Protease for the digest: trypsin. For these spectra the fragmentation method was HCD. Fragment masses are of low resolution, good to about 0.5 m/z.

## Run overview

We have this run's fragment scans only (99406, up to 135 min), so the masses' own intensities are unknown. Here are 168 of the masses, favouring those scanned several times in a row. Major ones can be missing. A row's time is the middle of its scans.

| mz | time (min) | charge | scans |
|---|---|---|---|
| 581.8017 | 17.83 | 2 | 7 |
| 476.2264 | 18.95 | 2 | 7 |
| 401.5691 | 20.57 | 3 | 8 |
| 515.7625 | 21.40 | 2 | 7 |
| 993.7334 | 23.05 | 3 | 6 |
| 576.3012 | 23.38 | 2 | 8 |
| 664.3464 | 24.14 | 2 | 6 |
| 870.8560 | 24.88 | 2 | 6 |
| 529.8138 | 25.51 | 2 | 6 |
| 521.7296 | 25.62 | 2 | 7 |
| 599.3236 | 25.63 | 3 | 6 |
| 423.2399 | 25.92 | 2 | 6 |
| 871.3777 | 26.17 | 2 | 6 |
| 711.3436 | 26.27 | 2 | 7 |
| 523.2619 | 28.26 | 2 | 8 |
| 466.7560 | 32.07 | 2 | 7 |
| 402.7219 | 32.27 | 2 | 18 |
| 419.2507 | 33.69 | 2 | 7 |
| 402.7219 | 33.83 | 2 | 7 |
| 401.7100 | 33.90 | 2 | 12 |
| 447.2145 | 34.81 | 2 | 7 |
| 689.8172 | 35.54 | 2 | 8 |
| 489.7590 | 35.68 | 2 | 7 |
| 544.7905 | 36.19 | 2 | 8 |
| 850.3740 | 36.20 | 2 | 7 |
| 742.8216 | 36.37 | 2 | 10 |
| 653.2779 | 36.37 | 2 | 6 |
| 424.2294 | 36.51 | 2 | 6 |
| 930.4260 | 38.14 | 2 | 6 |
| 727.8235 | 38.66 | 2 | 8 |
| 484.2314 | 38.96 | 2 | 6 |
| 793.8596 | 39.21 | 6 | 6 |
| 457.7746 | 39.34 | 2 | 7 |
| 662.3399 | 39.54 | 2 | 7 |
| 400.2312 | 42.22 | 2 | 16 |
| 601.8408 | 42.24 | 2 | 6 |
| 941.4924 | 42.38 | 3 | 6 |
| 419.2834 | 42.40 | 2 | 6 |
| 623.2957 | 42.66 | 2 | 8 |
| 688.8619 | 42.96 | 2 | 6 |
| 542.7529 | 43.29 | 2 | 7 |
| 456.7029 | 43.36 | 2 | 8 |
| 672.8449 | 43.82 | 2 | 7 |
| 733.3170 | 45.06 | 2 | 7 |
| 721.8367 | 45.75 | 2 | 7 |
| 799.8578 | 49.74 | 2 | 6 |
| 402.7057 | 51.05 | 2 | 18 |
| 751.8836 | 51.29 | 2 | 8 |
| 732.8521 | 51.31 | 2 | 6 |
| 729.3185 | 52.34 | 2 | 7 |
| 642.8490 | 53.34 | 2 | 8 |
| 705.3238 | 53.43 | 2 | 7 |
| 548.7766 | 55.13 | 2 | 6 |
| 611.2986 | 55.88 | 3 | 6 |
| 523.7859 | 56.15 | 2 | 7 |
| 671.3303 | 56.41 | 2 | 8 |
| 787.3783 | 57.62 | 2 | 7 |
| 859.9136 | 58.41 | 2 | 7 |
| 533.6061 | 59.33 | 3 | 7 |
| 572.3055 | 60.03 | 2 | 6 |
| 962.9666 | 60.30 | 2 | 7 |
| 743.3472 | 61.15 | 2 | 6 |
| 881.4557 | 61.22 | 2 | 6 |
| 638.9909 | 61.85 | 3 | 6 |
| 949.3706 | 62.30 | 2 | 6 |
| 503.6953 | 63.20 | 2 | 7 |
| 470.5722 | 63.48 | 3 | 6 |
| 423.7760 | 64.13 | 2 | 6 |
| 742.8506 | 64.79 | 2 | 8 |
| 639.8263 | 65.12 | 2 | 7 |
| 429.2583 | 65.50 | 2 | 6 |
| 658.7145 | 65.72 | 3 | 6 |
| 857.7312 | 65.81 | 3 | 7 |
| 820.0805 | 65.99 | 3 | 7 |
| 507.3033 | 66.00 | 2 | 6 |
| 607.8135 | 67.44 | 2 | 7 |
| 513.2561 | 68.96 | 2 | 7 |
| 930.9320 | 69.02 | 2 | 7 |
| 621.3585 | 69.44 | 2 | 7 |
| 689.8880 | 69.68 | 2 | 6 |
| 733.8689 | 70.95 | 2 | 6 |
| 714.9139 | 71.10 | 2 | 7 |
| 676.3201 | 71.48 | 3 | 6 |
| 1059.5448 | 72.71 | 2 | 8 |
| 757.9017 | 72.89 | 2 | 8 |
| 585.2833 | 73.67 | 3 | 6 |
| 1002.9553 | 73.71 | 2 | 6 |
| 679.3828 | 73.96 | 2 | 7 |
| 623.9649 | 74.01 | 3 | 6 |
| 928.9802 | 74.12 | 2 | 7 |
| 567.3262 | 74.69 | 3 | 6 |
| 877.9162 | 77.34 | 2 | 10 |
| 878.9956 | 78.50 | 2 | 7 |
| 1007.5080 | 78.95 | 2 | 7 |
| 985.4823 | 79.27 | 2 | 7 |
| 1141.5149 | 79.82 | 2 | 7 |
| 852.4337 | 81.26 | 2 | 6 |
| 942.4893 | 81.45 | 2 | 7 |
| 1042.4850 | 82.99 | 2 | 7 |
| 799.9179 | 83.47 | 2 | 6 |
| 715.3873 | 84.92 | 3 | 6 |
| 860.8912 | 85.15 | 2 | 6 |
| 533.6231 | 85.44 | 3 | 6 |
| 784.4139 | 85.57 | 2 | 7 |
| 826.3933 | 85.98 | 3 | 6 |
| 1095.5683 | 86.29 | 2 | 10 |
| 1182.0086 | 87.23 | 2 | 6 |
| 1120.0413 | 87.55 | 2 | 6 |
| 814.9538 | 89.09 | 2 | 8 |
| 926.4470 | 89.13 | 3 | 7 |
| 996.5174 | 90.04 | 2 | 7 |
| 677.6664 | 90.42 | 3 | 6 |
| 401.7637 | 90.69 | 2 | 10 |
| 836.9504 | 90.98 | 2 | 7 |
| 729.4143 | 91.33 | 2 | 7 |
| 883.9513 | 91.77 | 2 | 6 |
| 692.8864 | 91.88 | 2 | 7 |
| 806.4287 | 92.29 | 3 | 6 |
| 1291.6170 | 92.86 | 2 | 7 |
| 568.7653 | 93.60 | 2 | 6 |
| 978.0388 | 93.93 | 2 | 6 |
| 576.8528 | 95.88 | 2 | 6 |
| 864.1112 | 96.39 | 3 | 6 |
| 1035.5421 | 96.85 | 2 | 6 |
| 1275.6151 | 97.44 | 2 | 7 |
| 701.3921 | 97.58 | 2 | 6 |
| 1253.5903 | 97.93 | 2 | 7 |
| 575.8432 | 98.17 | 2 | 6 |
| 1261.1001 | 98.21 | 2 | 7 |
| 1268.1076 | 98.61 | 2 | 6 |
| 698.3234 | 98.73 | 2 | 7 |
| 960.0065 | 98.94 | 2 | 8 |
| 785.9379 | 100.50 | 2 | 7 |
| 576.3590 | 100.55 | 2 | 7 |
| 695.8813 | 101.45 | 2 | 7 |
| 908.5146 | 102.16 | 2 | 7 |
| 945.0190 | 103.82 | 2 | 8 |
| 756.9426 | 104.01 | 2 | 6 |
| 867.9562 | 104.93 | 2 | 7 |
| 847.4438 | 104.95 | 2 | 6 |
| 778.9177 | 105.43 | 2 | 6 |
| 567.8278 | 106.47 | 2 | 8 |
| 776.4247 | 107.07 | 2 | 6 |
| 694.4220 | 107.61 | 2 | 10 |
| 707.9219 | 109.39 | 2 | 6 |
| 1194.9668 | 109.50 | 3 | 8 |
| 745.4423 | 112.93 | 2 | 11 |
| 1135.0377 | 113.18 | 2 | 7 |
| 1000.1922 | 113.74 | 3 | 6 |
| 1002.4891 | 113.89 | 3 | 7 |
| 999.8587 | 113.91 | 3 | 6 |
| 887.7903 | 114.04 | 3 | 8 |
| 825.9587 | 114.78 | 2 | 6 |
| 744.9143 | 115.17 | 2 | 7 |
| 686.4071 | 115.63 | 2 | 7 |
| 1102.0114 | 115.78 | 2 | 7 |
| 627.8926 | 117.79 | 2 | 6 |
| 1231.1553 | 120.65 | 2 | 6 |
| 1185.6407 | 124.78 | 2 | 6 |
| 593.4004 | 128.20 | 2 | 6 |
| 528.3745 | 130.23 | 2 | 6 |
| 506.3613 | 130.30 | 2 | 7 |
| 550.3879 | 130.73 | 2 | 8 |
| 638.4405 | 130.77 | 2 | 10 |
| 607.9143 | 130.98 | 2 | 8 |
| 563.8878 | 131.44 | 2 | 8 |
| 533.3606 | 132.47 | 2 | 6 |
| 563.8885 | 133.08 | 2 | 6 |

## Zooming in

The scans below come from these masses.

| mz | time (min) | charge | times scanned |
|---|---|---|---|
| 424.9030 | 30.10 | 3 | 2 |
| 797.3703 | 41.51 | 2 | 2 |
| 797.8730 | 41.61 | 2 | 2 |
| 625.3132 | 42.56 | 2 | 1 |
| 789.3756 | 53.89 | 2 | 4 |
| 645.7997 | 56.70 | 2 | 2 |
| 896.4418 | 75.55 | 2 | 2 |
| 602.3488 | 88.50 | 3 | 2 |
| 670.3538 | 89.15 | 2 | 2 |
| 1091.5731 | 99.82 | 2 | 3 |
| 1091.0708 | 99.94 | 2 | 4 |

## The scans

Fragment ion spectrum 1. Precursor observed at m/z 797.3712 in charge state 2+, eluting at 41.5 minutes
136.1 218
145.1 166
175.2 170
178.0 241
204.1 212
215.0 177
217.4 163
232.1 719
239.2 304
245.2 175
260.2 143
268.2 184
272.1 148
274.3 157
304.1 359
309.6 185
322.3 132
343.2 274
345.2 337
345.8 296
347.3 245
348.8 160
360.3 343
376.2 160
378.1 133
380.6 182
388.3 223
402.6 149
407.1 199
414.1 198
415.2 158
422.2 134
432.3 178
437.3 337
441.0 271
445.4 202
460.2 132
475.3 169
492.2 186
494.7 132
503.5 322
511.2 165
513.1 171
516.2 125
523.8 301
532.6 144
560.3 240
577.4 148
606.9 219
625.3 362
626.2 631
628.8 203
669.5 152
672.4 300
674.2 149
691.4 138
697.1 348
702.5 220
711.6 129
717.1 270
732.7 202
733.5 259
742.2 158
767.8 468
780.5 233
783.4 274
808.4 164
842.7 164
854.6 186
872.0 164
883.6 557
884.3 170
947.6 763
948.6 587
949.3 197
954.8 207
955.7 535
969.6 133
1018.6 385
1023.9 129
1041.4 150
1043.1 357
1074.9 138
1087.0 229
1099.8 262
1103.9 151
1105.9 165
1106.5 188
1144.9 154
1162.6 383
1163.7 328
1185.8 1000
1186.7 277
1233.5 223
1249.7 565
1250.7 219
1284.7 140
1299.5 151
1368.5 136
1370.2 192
Suggested sequence: AC[Carbamidomethyl]ISGSAPLM[Oxidation]QDTAR
Confidence: very high
Matched peaks: 175.2 [y1]; 204.1 [a2]; 232.1 [b2]; 345.2 [b3]; 347.3 [y3]; 414.1 [b4-18]; 432.3 [b4]; 625.3 [y12^2+]; 947.6 [y8]; 948.6 [y8 isotope]; 1018.6 [y9]; 1162.6 [y11]; 1163.7 [y11 isotope]; 1249.7 [y12]; 1250.7 [y12 isotope]

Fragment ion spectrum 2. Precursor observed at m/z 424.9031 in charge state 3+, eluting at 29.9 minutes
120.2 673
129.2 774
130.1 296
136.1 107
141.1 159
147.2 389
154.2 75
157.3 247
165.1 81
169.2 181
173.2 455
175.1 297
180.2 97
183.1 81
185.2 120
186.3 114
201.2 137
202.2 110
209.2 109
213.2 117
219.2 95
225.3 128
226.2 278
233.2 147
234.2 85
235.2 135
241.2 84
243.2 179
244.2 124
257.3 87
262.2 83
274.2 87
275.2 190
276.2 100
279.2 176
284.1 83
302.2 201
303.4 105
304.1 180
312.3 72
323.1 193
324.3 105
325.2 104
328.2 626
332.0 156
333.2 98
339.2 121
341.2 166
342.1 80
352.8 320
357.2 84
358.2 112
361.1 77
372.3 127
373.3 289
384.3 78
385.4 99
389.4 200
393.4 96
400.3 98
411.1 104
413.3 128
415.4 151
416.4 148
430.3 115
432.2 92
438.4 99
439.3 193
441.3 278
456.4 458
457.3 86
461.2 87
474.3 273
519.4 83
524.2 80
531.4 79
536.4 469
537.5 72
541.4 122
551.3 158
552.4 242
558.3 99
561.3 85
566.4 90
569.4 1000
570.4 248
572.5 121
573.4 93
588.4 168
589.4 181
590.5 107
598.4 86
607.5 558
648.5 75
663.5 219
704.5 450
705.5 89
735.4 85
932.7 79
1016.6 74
Suggested sequence: KPDDLPAFNKK
Confidence: very high
Matched peaks: 120.2 [imm F]; 129.2 [y1-18]; 147.2 [y1]; 226.2 [b2]; 257.3 [y2-18]; 275.2 [y2]; 341.2 [b3]; 352.8 [y6^2+]; 372.3 [y3-17]; 389.4 [y3]; 456.4 [b4]; 457.3 [b4 isotope]; 519.4 [y4-17]; 536.4 [y4]; 537.5 [y4 isotope]; 569.4 [b5]; 570.4 [b5 isotope]; 607.5 [y5]; 648.5 [b6-18]; 704.5 [y6]; 705.5 [y6 isotope]; 932.7 [y8]

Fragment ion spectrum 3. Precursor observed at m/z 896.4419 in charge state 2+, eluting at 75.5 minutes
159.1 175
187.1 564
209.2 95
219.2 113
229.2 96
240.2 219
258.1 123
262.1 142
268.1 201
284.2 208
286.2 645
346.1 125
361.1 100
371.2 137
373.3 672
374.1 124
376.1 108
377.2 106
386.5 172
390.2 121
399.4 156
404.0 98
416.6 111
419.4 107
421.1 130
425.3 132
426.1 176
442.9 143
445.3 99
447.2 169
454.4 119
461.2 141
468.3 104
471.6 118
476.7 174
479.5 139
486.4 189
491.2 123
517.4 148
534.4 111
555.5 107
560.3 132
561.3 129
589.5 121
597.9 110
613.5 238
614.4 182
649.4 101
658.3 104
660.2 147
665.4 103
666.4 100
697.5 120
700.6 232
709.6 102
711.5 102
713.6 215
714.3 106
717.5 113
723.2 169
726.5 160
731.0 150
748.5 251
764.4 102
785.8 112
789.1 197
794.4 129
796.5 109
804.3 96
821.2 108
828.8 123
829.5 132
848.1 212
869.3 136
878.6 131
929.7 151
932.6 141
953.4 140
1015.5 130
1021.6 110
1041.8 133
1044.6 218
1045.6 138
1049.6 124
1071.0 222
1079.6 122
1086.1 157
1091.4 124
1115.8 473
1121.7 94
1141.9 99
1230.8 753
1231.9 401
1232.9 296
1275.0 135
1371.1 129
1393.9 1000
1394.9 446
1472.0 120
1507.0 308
Suggested sequence: GEVLYDADTDVQLPTR
Confidence: very high
Matched peaks: 159.1 [a2]; 187.1 [b2]; 258.1 [a3]; 268.1 [b3-18]; 286.2 [b3]; 373.3 [y3]; 374.1 [y3 isotope]; 399.4 [b4]; 486.4 [y4]; 534.4 [a5]; 649.4 [a6]; 697.5 [y12^2+]; 713.6 [y6]; 748.5 [b7]; 929.7 [y8]; 1044.6 [y9]; 1045.6 [y9 isotope]; 1079.6 [b10]; 1115.8 [y10]; 1230.8 [y11]; 1231.9 [y11 isotope]; 1393.9 [y12]; 1394.9 [y12 isotope]; 1507.0 [y13]

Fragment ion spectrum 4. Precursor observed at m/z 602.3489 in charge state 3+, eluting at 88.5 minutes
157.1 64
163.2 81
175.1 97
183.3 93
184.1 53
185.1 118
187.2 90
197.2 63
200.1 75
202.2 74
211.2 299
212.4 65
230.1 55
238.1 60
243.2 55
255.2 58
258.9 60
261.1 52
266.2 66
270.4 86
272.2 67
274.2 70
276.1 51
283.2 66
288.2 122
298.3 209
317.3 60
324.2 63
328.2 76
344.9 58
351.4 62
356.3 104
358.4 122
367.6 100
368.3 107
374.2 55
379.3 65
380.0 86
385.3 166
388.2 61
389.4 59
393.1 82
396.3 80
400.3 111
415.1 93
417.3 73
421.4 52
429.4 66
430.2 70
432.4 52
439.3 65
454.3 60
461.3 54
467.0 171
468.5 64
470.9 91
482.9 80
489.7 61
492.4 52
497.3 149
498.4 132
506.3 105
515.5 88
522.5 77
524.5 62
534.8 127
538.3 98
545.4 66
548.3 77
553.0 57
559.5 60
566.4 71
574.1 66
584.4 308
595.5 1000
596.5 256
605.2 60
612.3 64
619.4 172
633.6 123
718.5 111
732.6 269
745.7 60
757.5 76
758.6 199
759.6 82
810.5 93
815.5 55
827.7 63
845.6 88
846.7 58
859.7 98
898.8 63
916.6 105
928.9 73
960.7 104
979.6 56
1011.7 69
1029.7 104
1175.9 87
Suggested sequence: IPHADVVLTTYPLLPR
Confidence: very high
Matched peaks: 175.1 [y1]; 183.3 [a2]; 211.2 [b2]; 255.2 [y2-17]; 272.2 [y2]; 298.3 [y5^2+]; 368.3 [y3-17]; 380.0 [y6^2+]; 385.3 [y3]; 498.4 [y4]; 515.5 [b10-18^2+]; 524.5 [b10^2+]; 595.5 [y5]; 596.5 [y5 isotope]; 633.6 [b6]; 732.6 [b7]; 758.6 [y6]; 759.6 [y6 isotope]; 845.6 [b8]; 859.7 [y7]; 960.7 [y8]; 1029.7 [b10-18]

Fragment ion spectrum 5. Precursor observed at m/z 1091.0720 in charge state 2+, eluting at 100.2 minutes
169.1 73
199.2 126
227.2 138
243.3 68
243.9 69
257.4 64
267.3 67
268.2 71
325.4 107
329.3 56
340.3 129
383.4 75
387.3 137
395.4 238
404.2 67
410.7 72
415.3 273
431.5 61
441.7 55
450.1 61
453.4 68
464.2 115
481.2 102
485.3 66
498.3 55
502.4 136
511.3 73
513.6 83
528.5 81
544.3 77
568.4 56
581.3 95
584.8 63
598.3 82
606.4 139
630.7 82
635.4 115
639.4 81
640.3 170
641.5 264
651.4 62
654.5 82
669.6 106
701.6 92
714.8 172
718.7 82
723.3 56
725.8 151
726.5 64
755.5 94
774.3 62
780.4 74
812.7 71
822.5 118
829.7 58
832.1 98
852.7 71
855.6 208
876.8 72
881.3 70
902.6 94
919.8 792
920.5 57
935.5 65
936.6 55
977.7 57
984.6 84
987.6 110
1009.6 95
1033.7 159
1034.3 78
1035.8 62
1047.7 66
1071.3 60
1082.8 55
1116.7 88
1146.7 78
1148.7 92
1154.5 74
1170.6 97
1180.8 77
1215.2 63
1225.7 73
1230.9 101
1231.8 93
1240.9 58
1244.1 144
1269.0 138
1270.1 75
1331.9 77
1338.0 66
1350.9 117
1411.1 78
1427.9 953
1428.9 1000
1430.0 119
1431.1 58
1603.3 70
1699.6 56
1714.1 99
Suggested sequence: IILEGDIPSPINPPSGC[Carbamidomethyl]VFR
Confidence: very high
Matched peaks: 199.2 [a2]; 227.2 [b2]; 340.3 [b3]; 581.3 [y4]; 641.5 [b6]; 714.8 [y13^2+]; 726.5 [a7]; 822.5 [y7]; 902.6 [y8-17]; 919.8 [y8]; 920.5 [b9-18]; 1033.7 [y9]; 1035.8 [b10]; 1146.7 [y10]; 1148.7 [b11]; 1225.7 [y11-18]; 1331.9 [a13]; 1427.9 [y13]; 1428.9 [a14]

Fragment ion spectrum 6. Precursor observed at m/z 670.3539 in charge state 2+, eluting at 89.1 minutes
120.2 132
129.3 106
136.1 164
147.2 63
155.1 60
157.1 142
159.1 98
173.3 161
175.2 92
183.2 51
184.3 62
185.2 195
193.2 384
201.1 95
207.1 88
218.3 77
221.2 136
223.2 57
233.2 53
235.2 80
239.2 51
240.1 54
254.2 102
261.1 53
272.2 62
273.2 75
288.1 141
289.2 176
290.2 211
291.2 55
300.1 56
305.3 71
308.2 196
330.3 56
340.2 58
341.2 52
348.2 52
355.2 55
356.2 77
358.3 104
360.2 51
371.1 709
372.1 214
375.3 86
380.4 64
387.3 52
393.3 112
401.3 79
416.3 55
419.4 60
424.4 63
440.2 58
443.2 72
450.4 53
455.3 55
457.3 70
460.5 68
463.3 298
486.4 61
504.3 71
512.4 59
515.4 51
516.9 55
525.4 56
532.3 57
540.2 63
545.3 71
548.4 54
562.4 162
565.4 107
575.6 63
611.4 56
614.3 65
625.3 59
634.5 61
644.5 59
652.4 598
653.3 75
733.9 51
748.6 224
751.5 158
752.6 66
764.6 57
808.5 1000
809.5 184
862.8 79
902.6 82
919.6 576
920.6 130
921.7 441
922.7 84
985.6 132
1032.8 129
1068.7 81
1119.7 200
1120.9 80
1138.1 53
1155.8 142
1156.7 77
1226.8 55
Suggested sequence: LASFLGVSGDAFR
Confidence: very high
Matched peaks: 120.2 [imm F]; 157.1 [y1-18 or a2]; 175.2 [y1]; 185.2 [b2]; 254.2 [b3-18]; 272.2 [b3]; 305.3 [y2-17]; 375.3 [y3-18]; 393.3 [y3]; 401.3 [b4-18]; 419.4 [b4]; 548.4 [y5-17]; 565.4 [y5]; 634.5 [y6-18]; 652.4 [y6]; 653.3 [y6 isotope]; 751.5 [y7]; 752.6 [y7 isotope]; 808.5 [y8]; 809.5 [y8 isotope]; 919.6 [a10]; 921.7 [y9]; 922.7 [y9 isotope]; 1068.7 [y10]; 1155.8 [y11]; 1156.7 [y11 isotope]; 1226.8 [y12]

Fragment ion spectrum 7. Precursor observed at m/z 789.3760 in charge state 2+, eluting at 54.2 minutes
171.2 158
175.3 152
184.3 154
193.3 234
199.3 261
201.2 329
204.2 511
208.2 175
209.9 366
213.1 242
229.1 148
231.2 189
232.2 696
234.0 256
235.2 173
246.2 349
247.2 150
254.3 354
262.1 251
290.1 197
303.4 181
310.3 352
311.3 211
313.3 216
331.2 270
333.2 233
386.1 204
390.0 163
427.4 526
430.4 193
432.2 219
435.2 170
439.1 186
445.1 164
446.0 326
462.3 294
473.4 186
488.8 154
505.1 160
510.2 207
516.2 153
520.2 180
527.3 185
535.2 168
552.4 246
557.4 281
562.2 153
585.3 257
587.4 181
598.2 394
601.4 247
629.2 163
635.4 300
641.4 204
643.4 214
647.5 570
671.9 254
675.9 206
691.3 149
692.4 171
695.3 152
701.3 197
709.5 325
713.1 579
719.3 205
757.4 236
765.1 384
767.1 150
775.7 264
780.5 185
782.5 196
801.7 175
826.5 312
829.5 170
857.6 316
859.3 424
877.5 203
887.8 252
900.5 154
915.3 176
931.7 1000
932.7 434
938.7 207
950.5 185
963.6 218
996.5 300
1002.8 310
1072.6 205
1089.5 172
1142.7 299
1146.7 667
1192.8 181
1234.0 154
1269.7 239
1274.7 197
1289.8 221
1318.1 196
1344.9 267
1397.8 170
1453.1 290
Relative to scan 1, the neutral mass is about 15.99 Da lighter. Shared peaks include that scan's b2, b4 and y1. Moved by the same mass: that scan's y8 to 931.7, y9 to 1002.8, y11 to 1146.7.
Suggested sequence: AC[Carbamidomethyl]ISGSAPLMQDTAR
Confidence: very high
Matched peaks: 175.3 [y1]; 204.2 [a2]; 232.2 [b2]; 246.2 [y2]; 432.2 [b4]; 462.3 [y4]; 647.5 [b7]; 780.5 [prec-18^2+]; 857.6 [b9]; 931.7 [y8]; 932.7 [y8 isotope]; 1002.8 [y9]; 1072.6 [y10-17]; 1089.5 [y10]; 1146.7 [y11]

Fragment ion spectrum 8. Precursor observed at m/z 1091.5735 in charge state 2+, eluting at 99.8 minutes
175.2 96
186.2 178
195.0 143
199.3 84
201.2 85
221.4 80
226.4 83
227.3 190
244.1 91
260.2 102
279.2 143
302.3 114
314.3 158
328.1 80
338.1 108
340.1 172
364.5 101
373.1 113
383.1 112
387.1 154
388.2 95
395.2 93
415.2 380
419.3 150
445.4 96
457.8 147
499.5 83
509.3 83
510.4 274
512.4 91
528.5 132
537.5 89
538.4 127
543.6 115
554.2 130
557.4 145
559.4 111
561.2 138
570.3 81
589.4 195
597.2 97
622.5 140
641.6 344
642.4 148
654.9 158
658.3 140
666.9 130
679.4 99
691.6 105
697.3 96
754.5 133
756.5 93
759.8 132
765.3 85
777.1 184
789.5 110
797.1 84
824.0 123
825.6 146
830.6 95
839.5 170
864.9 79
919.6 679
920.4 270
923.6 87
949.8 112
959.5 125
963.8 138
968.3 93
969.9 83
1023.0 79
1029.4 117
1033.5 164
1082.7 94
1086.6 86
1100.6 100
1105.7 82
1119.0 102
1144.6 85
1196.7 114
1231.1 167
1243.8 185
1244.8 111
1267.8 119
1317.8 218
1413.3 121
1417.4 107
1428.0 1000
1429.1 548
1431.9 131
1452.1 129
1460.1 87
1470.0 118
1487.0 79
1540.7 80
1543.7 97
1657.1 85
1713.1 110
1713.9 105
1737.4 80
Suggested sequence: IILEGDIPSPINPPSGC[Carbamidomethyl]VFR with an M+1 precursor
Confidence: very high
Matched peaks: 175.2 [y1]; 199.3 [a2]; 227.3 [b2]; 622.5 [y11^2+]; 641.6 [b6]; 642.4 [b6 isotope]; 754.5 [b7]; 919.6 [y8]; 920.4 [y8 isotope]; 1033.5 [y9]; 1243.8 [y11]; 1428.0 [y13]; 1429.1 [y13 isotope]; 1713.1 [y16]

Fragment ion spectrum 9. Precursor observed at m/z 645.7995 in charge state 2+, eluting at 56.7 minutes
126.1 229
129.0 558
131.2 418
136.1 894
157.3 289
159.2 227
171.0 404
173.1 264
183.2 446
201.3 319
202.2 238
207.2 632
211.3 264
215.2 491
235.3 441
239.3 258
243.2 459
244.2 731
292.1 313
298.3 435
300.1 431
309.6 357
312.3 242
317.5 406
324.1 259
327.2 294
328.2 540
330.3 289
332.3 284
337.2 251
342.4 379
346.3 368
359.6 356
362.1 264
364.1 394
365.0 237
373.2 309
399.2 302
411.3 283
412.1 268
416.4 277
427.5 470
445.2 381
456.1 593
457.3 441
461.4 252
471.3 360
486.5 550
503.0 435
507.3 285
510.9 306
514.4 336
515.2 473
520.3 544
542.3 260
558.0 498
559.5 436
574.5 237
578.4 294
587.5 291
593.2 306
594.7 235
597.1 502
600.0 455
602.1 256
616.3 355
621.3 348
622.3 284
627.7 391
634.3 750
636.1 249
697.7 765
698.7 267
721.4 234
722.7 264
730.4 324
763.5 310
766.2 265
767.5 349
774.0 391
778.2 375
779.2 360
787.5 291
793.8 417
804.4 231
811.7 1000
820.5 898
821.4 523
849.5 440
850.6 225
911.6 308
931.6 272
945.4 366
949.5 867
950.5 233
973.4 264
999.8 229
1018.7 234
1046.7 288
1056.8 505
Suggested sequence: no peptide assigned

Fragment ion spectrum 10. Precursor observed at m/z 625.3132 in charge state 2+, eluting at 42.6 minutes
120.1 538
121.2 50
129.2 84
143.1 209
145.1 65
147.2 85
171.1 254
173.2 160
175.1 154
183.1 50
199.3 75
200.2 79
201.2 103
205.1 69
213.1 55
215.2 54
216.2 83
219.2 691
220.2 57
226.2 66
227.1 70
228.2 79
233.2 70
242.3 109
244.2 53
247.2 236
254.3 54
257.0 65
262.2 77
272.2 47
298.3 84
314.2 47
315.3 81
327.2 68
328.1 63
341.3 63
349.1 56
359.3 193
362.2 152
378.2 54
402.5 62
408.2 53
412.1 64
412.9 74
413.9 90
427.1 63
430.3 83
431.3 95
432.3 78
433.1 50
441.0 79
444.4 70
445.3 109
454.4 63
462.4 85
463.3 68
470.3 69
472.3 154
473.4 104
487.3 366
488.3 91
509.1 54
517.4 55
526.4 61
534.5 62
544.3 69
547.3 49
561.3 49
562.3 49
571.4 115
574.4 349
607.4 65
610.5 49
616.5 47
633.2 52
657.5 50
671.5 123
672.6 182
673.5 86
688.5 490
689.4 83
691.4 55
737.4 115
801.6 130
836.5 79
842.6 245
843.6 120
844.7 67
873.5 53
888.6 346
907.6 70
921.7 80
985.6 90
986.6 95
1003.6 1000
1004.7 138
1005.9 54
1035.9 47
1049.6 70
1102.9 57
Suggested sequence: FVDSLNSPQSR
Confidence: very high
Matched peaks: 175.1 [y1]; 219.2 [a2]; 244.2 [y2-18]; 247.2 [b2]; 262.2 [y2]; 362.2 [b3]; 431.3 [b4-18]; 470.3 [y4-17]; 487.3 [y4]; 488.3 [y4 isotope]; 544.3 [b5-18]; 574.4 [y5]; 671.5 [y6-17]; 688.5 [y6]; 689.4 [y6 isotope]; 801.6 [y7]; 888.6 [y8]; 985.6 [y9-18]; 986.6 [y9-17]; 1003.6 [y9]; 1004.7 [y9 isotope]

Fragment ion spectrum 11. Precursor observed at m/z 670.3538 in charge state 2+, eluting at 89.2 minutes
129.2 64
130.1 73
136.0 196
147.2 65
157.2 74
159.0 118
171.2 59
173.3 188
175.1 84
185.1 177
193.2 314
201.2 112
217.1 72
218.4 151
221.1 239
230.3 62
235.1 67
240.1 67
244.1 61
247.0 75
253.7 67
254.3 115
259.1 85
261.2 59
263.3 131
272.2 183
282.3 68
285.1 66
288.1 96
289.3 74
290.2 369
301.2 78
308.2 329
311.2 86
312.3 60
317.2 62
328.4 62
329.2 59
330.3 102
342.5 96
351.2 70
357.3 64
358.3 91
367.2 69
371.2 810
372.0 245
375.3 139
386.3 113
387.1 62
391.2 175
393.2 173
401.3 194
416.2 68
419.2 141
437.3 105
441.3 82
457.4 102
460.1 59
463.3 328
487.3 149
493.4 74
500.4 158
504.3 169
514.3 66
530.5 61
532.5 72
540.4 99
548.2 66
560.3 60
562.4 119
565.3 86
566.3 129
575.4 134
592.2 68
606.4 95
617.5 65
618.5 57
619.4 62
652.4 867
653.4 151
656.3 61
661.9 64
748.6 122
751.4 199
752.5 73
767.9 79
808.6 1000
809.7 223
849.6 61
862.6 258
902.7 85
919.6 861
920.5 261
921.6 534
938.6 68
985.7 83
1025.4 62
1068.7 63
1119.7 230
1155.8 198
The same precursor as scan 6 and at about the same time. The peaks in common include that scan's y3, y5, y6, y7, y8, y9, y10 and y11.
Suggested sequence: LASFLGVSGDAFR
Confidence: very high
Matched peaks: 175.1 [y1]; 185.1 [b2]; 244.1 [a3]; 254.3 [b3-18]; 272.2 [b3]; 375.3 [y3-18]; 391.2 [a4]; 393.2 [y3]; 401.3 [b4-18]; 419.2 [b4]; 504.3 [a5]; 514.3 [b5-18]; 532.5 [b5]; 565.3 [y5]; 652.4 [y6]; 653.4 [y6 isotope]; 751.4 [y7]; 752.5 [y7 isotope]; 808.6 [y8]; 809.7 [y8 isotope]; 921.6 [y9]; 1068.7 [y10]; 1155.8 [y11]

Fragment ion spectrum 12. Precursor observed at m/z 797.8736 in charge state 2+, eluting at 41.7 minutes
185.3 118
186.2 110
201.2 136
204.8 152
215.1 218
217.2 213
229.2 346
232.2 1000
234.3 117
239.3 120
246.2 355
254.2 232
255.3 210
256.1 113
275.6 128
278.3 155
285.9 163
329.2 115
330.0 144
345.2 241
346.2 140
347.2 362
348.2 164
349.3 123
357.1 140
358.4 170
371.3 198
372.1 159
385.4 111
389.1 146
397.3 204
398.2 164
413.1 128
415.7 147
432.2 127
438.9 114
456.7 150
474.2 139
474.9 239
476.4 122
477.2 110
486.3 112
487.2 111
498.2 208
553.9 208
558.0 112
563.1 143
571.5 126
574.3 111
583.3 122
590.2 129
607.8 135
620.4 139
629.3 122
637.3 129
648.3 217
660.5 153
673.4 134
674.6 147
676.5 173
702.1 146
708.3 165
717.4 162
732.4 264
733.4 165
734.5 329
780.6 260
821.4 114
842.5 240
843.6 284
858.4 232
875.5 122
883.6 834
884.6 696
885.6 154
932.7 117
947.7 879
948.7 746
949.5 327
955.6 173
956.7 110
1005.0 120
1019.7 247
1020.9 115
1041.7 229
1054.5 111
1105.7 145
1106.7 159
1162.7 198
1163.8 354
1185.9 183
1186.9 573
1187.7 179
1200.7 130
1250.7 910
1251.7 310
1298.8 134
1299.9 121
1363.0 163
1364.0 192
Suggested sequence: AC[Carbamidomethyl]ISGSAPLM[Oxidation]QDTAR with an M+1 precursor
Confidence: very high
Matched peaks: 229.2 [y2-17]; 232.2 [b2]; 246.2 [y2]; 329.2 [y3-18]; 345.2 [b3]; 347.2 [y3]; 432.2 [b4]; 590.2 [y5]; 947.7 [y8]; 1162.7 [y11]

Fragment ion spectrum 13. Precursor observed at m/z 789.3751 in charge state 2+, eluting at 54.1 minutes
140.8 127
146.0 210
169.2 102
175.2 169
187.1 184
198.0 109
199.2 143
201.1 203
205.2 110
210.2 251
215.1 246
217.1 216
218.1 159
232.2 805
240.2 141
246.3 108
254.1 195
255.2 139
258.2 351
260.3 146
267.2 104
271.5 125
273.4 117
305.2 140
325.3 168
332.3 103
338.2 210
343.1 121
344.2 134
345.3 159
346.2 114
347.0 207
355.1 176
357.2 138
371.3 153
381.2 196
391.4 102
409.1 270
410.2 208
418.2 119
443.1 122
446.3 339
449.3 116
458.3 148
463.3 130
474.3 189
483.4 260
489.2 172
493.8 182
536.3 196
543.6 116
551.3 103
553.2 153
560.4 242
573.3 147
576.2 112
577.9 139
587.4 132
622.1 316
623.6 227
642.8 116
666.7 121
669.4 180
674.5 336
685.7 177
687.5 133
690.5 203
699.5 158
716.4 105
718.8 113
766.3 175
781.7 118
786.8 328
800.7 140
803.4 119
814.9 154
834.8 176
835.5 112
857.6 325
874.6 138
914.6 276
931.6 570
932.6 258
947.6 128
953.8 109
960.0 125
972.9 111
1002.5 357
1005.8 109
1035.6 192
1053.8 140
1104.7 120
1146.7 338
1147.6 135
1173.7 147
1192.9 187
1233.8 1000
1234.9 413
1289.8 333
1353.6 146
Same precursor as scan 7 and at about the same time. Shared peaks include that scan's b2, b9, y1, y2, y8, y9 and y11.
Suggested sequence: AC[Carbamidomethyl]ISGSAPLMQDTAR
Confidence: very high
Matched peaks: 175.2 [y1]; 232.2 [b2]; 246.3 [y2]; 345.3 [b3]; 489.2 [b5]; 576.2 [b6]; 857.6 [b9]; 931.6 [y8]; 932.6 [y8 isotope]; 1002.5 [y9]; 1146.7 [y11]; 1147.6 [y11 isotope]; 1233.8 [y12]; 1234.9 [y12 isotope]

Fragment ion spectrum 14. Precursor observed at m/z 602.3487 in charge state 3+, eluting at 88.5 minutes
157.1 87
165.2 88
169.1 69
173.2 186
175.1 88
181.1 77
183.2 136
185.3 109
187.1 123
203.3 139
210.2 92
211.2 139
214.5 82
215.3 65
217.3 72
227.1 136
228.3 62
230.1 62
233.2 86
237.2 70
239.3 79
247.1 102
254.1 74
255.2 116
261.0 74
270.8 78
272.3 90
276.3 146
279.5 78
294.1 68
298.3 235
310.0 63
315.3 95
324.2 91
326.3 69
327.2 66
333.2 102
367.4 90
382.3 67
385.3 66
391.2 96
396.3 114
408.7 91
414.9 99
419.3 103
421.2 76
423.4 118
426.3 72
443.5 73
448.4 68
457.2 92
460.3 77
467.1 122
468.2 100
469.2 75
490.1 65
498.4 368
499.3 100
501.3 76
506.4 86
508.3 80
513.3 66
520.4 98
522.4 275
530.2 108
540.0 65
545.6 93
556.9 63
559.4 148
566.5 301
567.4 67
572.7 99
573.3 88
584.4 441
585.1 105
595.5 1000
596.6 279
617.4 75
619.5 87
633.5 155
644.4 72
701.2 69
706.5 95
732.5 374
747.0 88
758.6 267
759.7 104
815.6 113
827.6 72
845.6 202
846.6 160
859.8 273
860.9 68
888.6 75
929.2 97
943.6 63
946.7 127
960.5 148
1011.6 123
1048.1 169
Same precursor as scan 4 and at about the same time. Shared peaks include that scan's b8, y2, y3, y4, y5, y5^2+, y6 and y7.
Suggested sequence: IPHADVVLTTYPLLPR
Confidence: very high
Matched peaks: 183.2 [a2]; 211.2 [b2]; 272.3 [y2]; 298.3 [y5^2+]; 385.3 [y3]; 419.3 [b4]; 423.4 [b8^2+]; 498.4 [y4]; 499.3 [y4 isotope]; 506.4 [a5]; 595.5 [y5]; 596.6 [y5 isotope]; 633.5 [b6]; 732.5 [b7]; 758.6 [y6]; 759.7 [y6 isotope]; 845.6 [b8]; 859.8 [y7]; 860.9 [y7 isotope]; 943.6 [y8-17]; 946.7 [b9]

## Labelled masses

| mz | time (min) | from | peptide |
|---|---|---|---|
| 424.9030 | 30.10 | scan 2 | KPDDLPAFNKK |
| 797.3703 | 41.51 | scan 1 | AC[Carbamidomethyl]ISGSAPLM[Oxidation]QDTAR |
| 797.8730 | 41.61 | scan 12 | AC[Carbamidomethyl]ISGSAPLM[Oxidation]QDTAR with an M+1 precursor |
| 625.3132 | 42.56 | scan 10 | FVDSLNSPQSR |
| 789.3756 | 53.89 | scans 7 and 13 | AC[Carbamidomethyl]ISGSAPLMQDTAR |
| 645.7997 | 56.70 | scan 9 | unknown |
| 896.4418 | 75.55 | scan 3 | GEVLYDADTDVQLPTR |
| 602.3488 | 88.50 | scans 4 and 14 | IPHADVVLTTYPLLPR |
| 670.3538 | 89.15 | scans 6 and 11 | LASFLGVSGDAFR |
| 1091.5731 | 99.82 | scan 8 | IILEGDIPSPINPPSGC[Carbamidomethyl]VFR with an M+1 precursor |
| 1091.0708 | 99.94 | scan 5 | IILEGDIPSPINPPSGC[Carbamidomethyl]VFR |